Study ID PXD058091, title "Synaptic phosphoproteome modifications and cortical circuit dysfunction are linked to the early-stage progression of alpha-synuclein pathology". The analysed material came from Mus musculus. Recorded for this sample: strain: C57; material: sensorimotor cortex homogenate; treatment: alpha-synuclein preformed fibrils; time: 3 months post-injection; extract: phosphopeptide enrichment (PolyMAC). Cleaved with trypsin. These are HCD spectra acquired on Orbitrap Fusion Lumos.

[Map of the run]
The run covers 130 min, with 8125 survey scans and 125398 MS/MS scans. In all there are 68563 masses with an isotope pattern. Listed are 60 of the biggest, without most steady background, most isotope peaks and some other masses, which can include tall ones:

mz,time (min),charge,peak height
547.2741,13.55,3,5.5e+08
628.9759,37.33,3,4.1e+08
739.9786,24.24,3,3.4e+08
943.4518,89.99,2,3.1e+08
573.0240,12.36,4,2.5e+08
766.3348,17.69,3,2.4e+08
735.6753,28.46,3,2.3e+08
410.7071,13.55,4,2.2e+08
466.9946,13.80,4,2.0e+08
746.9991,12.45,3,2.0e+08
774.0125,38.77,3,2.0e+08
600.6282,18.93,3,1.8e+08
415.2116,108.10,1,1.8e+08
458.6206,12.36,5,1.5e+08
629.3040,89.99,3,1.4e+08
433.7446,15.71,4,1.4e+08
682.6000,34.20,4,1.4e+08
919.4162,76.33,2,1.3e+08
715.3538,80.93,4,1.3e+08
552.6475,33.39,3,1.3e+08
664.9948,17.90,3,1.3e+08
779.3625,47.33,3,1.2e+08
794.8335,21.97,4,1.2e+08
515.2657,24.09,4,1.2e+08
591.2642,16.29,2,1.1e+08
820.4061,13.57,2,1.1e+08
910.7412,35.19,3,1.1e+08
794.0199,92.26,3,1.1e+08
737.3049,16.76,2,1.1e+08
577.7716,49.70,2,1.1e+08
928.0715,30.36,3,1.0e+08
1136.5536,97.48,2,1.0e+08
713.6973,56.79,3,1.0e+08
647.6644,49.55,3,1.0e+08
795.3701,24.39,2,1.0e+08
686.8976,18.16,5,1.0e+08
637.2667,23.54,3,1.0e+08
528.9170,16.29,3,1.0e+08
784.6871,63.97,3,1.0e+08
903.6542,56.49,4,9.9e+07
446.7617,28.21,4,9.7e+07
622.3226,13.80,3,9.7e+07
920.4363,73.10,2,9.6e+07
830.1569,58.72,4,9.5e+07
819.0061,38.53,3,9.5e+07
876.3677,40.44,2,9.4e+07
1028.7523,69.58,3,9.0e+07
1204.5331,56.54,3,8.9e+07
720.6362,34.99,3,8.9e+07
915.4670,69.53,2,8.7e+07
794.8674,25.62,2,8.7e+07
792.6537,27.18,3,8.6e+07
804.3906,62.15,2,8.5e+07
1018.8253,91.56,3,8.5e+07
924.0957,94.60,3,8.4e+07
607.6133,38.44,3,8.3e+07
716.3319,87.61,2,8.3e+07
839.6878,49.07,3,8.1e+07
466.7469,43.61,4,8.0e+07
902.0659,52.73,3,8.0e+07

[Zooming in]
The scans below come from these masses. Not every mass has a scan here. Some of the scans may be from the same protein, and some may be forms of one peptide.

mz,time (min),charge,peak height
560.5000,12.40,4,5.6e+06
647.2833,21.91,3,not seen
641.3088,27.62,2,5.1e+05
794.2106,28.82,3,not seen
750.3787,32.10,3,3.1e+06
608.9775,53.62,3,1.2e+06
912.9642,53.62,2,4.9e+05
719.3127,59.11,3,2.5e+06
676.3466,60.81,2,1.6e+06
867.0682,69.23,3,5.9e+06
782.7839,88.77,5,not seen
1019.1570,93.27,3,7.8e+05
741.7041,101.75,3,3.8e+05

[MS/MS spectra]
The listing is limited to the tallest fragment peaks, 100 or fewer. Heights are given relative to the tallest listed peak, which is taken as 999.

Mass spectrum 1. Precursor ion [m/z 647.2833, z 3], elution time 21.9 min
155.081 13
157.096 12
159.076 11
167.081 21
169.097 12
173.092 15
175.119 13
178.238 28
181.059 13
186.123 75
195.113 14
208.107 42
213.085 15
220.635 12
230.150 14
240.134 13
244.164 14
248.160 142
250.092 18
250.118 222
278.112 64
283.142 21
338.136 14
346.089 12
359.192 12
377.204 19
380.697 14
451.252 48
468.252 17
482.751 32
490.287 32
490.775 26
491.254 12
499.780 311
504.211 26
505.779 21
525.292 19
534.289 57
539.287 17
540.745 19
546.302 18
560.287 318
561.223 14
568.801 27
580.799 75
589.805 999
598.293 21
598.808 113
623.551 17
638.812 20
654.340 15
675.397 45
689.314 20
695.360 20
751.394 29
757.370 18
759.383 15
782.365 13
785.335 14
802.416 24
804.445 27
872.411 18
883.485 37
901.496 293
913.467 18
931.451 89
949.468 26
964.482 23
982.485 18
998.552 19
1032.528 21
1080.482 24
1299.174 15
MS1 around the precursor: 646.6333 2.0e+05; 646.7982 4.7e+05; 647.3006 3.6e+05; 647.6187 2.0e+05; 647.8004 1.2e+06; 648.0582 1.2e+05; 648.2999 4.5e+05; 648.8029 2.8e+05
Putative peptide: no confident match

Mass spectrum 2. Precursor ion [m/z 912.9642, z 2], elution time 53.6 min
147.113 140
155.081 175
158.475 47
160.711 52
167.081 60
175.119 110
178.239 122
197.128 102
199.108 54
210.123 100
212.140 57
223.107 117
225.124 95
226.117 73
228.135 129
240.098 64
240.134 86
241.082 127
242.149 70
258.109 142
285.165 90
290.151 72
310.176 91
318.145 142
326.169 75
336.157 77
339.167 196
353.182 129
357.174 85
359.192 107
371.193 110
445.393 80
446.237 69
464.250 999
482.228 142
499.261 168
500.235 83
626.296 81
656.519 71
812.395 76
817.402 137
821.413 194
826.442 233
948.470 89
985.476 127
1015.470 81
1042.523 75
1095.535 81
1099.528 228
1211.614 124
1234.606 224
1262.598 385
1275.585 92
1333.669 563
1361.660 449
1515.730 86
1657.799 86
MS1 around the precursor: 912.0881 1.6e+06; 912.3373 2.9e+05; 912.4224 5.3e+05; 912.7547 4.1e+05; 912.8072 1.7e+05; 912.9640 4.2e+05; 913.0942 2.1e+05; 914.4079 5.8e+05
Putative peptide: AGRVDLVDESGYVPGYK (prob. 0.99)
From: Tubulin polymerization-promoting protein (Tppp, Q7TQD2)
Matched peaks:
y1 147.11
b3 285.17
y2 310.18
int PGY 318.15
y4-H2O 446.24
y4 464.25
b5-NH3 482.23
b5 499.26
y9^2 500.24
b8 826.44
b10 1042.52
b11 1099.53
a12 1234.61
b12 1262.60
a13 1333.67
b13 1361.66
b15 1515.73

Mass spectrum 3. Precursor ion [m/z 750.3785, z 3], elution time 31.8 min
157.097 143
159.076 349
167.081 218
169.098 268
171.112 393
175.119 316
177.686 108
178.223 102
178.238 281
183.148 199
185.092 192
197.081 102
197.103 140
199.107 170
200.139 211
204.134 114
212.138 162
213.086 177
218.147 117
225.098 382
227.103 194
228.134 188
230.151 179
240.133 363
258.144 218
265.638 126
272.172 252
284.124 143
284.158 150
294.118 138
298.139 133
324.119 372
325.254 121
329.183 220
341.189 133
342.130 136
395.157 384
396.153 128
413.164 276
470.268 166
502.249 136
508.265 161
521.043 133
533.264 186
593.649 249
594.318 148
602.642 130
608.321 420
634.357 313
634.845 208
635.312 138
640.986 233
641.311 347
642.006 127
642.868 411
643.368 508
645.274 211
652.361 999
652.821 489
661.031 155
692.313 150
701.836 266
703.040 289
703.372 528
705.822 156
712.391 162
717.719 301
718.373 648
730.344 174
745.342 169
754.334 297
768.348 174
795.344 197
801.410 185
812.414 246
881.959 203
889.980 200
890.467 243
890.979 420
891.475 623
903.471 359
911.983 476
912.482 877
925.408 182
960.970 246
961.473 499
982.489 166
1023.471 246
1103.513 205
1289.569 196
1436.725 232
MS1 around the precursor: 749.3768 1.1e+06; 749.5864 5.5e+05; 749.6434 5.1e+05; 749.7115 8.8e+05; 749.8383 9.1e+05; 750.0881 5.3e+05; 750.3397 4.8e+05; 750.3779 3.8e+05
Putative peptide: GLGTPAEATS(+79.97)PPRPRPGPTGPR (prob. 0.85); or GLGTPAEAT(+79.97)SPPRPRPGPTGPR (prob. 0.05)
From: Glutamate receptor ionotropic, kainate 5 (Grik5, Q61626)
Matched peaks (first sequence):
b2 171.11
y1 175.12
a3 200.14
b3 228.13
y2 272.17
b4 329.18
y7^2 341.19
y12-NH3^2 634.36
y12^2 642.87
y12^2 13C 643.37
precursor-H3PO4^3 717.72
y15^2 812.41
b19-H3PO4^2 911.98
b19-H3PO4^2 13C 912.48
b19^2 960.97
b19^2 13C 961.47

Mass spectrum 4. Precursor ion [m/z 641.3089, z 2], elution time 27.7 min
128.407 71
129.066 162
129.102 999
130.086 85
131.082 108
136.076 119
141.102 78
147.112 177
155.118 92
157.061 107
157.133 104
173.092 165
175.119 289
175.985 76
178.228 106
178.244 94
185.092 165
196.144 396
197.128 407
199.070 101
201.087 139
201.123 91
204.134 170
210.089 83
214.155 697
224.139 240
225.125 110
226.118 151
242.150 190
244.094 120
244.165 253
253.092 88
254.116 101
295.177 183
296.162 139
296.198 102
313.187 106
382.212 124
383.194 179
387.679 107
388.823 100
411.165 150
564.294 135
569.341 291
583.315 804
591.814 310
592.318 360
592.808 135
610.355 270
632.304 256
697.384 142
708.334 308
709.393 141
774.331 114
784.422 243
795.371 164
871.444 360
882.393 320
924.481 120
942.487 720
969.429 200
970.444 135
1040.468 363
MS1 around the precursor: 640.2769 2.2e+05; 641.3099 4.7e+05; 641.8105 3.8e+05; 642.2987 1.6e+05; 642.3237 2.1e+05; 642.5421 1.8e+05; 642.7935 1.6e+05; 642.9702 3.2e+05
Putative peptide: QIASSSPSLS(+79.97)PK (prob. 0.60); or QIASSSPS(+79.97)LSPK (prob. 0.35)
From: Protein TANC1 (Tanc1, Q0VGY8)
Matched peaks (first sequence):
y1-H2O 129.10
y1-NH3 130.09
y1 147.11
int SP 185.09
int SL 201.12
a2 214.16
b2-H2O 224.14
b2-NH3 225.13
b2 242.15
y2 244.17
b3-H2O 295.18
b3-NH3 296.16
b3 313.19
b4-H2O 382.21
b4-NH3 383.19
y3 411.17
precursor-H3PO4^2 592.32
y6-H3PO4 610.36
precursor-H2O^2 632.30
y7-H3PO4 697.38
y6 708.33
y8-H3PO4 784.42
y7 795.37
b9 871.44
y8 882.39
y10-H3PO4 942.49
y9 969.43
y10 1040.47

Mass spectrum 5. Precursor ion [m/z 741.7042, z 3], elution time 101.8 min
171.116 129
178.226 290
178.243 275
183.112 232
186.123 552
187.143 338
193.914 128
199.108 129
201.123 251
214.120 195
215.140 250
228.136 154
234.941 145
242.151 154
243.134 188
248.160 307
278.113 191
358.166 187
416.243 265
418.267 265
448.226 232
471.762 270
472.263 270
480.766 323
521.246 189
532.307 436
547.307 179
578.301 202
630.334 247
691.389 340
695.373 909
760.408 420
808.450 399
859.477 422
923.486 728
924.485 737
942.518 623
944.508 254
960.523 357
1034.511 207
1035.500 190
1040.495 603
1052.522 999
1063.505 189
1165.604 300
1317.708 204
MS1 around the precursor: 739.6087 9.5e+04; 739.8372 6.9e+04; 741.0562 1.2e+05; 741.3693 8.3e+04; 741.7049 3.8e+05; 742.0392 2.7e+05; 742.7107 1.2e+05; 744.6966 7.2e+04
Putative peptide: NVVHQLS(+79.97)VTLEDLYNGITK (prob. 0.99)
From: DnaJ homolog subfamily A member 4 (Dnaja4, Q9JMC3)
Matched peaks:
a2 186.12
int TL-CO 187.14
y4-NH3^2 201.12
b2 214.12
int TL 215.14
int QL 242.15
int LE 243.13
y2 248.16
int YN 278.11
y4 418.27
b9-H3PO4^2 480.77
b9-NH3^2 521.25
y5 532.31
b5 578.30
b6 691.39
y6 695.37
b7-H3PO4 760.41
y7 808.45
b8-H3PO4 859.48
y8 923.49
y8 13C 924.49
b9-H3PO4 960.52
y9-H2O 1034.51
y9-NH3 1035.50
b9-H2O 1040.50
y9 1052.52
y10 1165.60

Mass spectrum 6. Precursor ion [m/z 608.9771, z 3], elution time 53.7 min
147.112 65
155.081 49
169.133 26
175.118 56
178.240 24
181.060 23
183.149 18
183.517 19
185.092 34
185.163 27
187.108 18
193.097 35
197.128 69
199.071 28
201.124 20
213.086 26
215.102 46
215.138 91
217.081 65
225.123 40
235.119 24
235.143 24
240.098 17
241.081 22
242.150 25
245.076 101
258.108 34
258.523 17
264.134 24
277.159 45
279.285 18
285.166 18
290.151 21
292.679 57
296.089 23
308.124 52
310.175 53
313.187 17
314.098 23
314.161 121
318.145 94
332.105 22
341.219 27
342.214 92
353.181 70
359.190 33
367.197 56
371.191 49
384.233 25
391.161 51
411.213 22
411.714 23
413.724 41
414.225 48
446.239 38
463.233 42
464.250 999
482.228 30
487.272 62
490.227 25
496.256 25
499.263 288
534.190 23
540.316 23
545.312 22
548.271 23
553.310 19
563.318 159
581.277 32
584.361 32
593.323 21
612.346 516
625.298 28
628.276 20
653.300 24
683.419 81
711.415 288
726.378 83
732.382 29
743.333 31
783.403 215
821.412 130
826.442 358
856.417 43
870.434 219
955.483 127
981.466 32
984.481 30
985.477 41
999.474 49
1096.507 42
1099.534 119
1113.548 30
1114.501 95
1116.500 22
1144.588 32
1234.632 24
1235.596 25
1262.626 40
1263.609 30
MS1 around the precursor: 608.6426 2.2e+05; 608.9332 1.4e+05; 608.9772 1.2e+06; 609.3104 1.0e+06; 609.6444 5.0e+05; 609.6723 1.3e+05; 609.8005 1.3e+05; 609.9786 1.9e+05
Same neutral mass as scan 2, at another charge and at about the same time. The peaks in common include that scan's b3, b5, b8, b11, y1, y2 and y4.
Putative peptide: AGRVDLVDESGYVPGYK (prob. 0.99)
From: Tubulin polymerization-promoting protein (Tppp, Q7TQD2)
Matched peaks:
y1 147.11
int PG 155.08
int VP-CO 169.13
int VD-CO 187.11
int VP 197.13
int ES-H2O 199.07
int VD 215.10
int ES 217.08
int DE 245.08
b3 285.17
int SGY 308.12
y2 310.18
int PGY 318.15
y3 367.20
b4 384.23
b8^2 413.72
y4-H2O 446.24
y4 464.25
b5 499.26
y5 563.32
b6 612.35
a7 683.42
b7 711.42
y6 726.38
y7 783.40
b8 826.44
y8 870.43
b9 955.48
y9-H2O 981.47
y9 999.47
b11 1099.53
y10 1114.50
Likely co-fragmented peptide: ELQELVQYPVEHPDK (3+, m/z 608.64): y3 359.19, b3 371.19, y7 821.41, y8 984.48

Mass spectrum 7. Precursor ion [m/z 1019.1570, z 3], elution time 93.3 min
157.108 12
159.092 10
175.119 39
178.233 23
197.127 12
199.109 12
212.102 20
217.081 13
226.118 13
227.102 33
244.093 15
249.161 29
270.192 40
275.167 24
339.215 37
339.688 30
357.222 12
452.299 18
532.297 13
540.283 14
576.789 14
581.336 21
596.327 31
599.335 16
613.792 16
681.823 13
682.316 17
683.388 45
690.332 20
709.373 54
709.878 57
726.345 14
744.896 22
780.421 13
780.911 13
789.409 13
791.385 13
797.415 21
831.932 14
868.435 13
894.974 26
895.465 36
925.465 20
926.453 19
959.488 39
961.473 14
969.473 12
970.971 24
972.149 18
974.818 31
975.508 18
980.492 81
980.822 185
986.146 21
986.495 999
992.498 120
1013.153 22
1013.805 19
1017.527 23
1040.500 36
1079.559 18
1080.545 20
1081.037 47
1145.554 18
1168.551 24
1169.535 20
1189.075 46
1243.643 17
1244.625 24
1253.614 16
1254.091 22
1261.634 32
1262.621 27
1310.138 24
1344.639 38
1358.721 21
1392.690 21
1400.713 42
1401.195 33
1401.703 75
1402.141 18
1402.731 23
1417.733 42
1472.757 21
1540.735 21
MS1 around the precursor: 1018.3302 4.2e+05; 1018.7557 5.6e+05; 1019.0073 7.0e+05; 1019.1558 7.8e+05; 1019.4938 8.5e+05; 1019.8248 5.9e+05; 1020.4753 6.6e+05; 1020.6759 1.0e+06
Putative peptide: RLSLES(+79.97)EGAN(+0.98)EGATAAPELSALEEAFRR (prob. 0.90)
From: Tubulin polymerization-promoting protein (Tppp, Q7TQD2)
Matched peaks:
y1-H2O 157.11
y1 175.12
int PE-CO 199.11
int PE 227.10
int GAN(+0.98) 244.09
b2 270.19
y4^2 275.17
b3-H2O 339.22
y5^2 339.69
b3 357.22
b4-H2O 452.30
y4-NH3 532.30
b5-H2O 581.34
y10^2 596.33
b12-H3PO4^2 613.79
y12^2 709.37
y12^2 13C 709.88
y13^2 744.90
y14^2 780.42
y6-H2O 789.41
b7-H3PO4 797.42
y17^2 894.97
b9-H3PO4 925.47
y18^2 959.49
precursor-H3PO4^3 986.50
precursor-H2O^3 1013.15
b10-H3PO4 1040.50
y21^2 1081.04
y22^2 1145.55
b11-H3PO4 1169.54
y26-H3PO4^2 1344.64
y12-NH3 1400.71
y27-H3PO4^2 1401.20
y27-H3PO4^2 13C 1401.70
y12 1417.73
b16-H3PO4 1540.74

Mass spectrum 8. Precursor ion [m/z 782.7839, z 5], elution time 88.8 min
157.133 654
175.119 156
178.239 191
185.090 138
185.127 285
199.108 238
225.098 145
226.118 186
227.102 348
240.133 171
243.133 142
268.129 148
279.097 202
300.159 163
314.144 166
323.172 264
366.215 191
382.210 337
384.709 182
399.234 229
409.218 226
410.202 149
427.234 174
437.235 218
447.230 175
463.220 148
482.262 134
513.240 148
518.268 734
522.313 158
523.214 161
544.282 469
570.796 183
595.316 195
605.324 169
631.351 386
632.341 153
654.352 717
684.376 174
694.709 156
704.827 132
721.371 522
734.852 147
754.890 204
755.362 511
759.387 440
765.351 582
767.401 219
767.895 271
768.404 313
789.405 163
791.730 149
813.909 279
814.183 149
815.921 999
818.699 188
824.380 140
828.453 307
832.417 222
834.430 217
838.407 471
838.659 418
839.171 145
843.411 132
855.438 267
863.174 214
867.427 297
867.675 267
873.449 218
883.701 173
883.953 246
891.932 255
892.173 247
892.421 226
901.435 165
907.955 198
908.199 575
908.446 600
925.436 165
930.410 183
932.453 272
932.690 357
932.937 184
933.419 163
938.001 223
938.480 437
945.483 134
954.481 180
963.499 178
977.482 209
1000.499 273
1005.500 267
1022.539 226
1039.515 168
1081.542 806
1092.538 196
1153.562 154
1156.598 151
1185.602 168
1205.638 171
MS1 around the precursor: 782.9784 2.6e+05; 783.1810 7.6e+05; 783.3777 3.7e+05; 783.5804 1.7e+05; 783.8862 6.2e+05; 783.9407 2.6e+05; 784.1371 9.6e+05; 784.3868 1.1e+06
Putative peptide: AGQGIPAPPEAS(+79.97)PTAVPEPSTPFPPVLASGMSHPPPTSR (prob. 0.45); or AGQGIPAPPEASPTAVPEPST(+79.97)PFPPVLASGMSHPPPTSR (prob. 0.05)
From: UV excision repair protein RAD23 homolog A (Rad23a, P54726), if the peptide is right
Matched peaks (first sequence):
y1 175.12
b4 314.14
a5 399.23
b5-H2O 409.22
b5-NH3 410.20
b5 427.23
y16^3 544.28
b7 595.32
y6 654.35
y15^2 767.40
y16^2 815.92
b10-NH3 901.44
y18^2 938.00
y11 1153.56

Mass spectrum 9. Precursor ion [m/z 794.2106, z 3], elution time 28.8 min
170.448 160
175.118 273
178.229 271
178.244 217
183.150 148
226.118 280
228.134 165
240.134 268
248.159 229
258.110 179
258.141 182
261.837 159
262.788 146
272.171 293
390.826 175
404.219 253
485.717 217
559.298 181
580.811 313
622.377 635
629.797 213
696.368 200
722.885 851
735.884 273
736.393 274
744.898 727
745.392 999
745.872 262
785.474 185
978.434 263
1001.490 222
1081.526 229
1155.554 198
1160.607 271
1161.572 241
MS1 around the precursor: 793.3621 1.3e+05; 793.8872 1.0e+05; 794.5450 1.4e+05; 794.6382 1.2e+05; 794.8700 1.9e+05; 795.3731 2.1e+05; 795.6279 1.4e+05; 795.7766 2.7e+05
Putative peptide: no reliable match

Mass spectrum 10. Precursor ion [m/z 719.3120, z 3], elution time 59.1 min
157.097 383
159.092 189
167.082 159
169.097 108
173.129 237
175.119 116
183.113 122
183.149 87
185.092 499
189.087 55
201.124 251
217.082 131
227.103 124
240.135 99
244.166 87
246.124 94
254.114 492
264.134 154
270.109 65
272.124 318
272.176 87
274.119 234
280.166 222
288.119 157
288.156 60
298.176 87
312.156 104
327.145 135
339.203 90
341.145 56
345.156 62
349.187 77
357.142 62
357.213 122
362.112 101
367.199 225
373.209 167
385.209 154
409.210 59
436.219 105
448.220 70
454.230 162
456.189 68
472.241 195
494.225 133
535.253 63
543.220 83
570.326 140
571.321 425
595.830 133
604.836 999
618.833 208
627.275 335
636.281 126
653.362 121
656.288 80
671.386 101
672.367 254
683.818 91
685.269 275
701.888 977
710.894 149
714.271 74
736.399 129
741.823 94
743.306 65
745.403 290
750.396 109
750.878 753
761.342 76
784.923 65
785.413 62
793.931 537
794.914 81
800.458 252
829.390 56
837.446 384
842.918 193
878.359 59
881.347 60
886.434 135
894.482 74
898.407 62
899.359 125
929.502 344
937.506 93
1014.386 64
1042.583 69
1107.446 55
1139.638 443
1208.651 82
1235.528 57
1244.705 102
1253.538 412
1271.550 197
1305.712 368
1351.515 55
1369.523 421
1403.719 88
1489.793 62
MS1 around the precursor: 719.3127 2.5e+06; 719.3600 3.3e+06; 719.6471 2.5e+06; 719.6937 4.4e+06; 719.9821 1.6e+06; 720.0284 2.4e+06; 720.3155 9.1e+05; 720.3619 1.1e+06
Putative peptide: ISEASWLPEEHYSSS(+79.97)PEK (prob. 0.50); or ISEASWLPEEHYS(+79.97)SSPEK (prob. 0.25); or ISEASWLPEEHYSS(+79.97)SPEK (prob. 0.10)
From: DmX-like protein 1 (Dmxl1, Q6PNC0)
Matched peaks (first sequence):
W immonium 159.09
a2 173.13
b2-H2O 183.11
b2 201.12
b3-H2O 312.16
y3 373.21
y11-H3PO4^2 636.28
y11^2 685.27
y6 714.27
y12^2 741.82
y14-H3PO4^2 829.39
y14^2 878.36
y8 1014.39
y11-H3PO4 1271.55
y11-H2O 1351.52
y11 1369.52

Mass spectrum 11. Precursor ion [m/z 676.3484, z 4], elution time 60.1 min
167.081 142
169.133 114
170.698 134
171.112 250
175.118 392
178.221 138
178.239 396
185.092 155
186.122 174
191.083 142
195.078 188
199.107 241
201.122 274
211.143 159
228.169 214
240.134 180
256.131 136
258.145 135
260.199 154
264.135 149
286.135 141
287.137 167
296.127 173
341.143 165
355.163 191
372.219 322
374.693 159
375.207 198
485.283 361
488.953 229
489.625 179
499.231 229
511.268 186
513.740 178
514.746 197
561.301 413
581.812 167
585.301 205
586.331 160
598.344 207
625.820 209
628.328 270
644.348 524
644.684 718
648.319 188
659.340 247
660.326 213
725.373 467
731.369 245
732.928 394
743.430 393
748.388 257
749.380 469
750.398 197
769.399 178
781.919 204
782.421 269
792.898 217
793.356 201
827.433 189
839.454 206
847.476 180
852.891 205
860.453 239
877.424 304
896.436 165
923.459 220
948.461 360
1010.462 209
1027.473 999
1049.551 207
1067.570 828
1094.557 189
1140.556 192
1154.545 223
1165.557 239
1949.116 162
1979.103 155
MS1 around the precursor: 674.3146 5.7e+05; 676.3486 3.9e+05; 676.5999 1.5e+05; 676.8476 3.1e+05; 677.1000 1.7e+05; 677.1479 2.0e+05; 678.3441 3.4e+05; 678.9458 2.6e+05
Putative peptide: VKETQYYDILGVKPSAS(+79.97)PEEIKK (prob. 0.80); or VKETQYYDILGVKPS(+79.97)ASPEEIKK (prob. 0.10)
From: DnaJ homolog subfamily A member 4 (Dnaja4, Q9JMC3)
Matched peaks (first sequence):
b2-NH3 211.14
b2 228.17
int PSA 256.13
y6^2 372.22
b5 586.33
y11-H3PO4^2 598.34
y13^2 725.37
b6-H2O 731.37
y14-H3PO4^2 732.93
y6 743.43
b6 749.38
y14^2 781.92
y14^2 13C 782.42
b8-NH3 1010.46
b8 1027.47
y10-H3PO4 1067.57
b9 1140.56
y10 1165.56

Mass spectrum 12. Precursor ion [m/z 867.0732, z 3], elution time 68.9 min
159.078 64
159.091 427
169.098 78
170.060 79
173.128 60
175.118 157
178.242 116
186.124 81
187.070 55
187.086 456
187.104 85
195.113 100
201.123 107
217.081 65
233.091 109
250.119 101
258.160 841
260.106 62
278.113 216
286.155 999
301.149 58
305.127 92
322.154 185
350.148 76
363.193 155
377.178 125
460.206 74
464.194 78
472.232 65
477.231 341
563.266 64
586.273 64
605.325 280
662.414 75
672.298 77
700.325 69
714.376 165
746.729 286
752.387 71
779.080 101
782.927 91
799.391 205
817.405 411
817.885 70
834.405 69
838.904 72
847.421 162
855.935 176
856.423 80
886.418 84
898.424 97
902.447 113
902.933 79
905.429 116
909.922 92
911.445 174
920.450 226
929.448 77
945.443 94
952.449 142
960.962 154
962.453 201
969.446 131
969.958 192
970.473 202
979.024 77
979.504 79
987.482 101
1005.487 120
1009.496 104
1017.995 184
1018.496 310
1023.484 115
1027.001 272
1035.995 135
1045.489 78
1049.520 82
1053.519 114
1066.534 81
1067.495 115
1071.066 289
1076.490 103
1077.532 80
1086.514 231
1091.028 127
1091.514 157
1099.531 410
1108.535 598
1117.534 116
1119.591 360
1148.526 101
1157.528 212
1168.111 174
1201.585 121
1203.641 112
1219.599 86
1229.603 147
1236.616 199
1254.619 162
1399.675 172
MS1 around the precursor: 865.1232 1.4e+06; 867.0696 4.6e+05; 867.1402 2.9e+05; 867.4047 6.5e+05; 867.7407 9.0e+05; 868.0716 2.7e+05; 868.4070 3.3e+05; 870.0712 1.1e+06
Putative peptide: VWYNVENWRPAVTS(+79.97)PDKNSEK (prob. 0.98)
From: DmX-like protein 1 (Dmxl1, Q6PNC0)
Matched peaks:
W immonium 159.09
int PA 169.10
int VT-CO 173.13
int VT 201.12
int SE 217.08
int YN-CO 250.12
a2 258.16
int YN 278.11
b2 286.16
int WY-CO 322.15
int WY 350.15
y3 363.19
y4-NH3 460.21
int WYN 464.19
y4 477.23
b4 563.27
int ENWR 586.27
y5 605.33
y7-H2O 799.39
y7 817.41
precursor-H3PO4^3 834.41
y14-H2O^2 838.90
y15-H3PO4^2 855.94
y8-H3PO4 886.42
b7 905.43
y16-H3PO4^2 920.45
y16^2 969.45
y9-H3PO4 987.48
y18-H3PO4^2 1027.00
y18-NH3^2 1067.50
b8 1091.51
y19-H3PO4^2 1108.54
y19-H2O^2 1148.53
y19^2 1157.53
y20-H3PO4^2 1201.59
b9-H2O 1229.60
y12-H3PO4 1254.62

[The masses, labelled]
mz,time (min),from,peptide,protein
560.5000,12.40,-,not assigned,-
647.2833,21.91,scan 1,not assigned,-
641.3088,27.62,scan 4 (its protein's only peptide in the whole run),QIASSSPSLS(+79.97)PK (site uncertain),Tanc1 (rests on one peptide)
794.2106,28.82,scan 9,not assigned,-
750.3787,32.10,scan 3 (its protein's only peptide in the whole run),GLGTPAEATS(+79.97)PPRPRPGPTGPR (site uncertain),Grik5 (rests on one peptide)
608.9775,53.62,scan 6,AGRVDLVDESGYVPGYK,Tppp
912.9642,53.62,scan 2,AGRVDLVDESGYVPGYK,Tppp
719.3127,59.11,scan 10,ISEASWLPEEHYSSS(+79.97)PEK (site uncertain),Dmxl1
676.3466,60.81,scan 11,VKETQYYDILGVKPSAS(+79.97)PEEIKK (site uncertain),Dnaja4
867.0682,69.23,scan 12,VWYNVENWRPAVTS(+79.97)PDKNSEK,Dmxl1
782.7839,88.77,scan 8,AGQGIPAPPEAS(+79.97)PTAVPEPSTPFPPVLASGMSHPPPTSR (only a guess),"Rad23a, if the peptide is right"
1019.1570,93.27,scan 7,RLSLES(+79.97)EGAN(+0.98)EGATAAPELSALEEAFRR,Tppp
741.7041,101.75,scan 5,NVVHQLS(+79.97)VTLEDLYNGITK,Dnaja4

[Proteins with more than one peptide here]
- Scans 2, 6 and 7: 2 peptides of Tubulin polymerization-promoting protein (Tppp, Q7TQD2). These scans cover residues 29-56 and 189-205 of its 218 residues.
- Scans 5 and 11: 2 peptides of DnaJ homolog subfamily A member 4 (Dnaja4, Q9JMC3). These scans cover residues 2-24 and 107-125 of its 397 residues.
- Scans 10 and 12: 2 peptides of DmX-like protein 1 (Dmxl1, Q6PNC0). These scans cover residues 193-213 and 902-919 of its 3013 residues.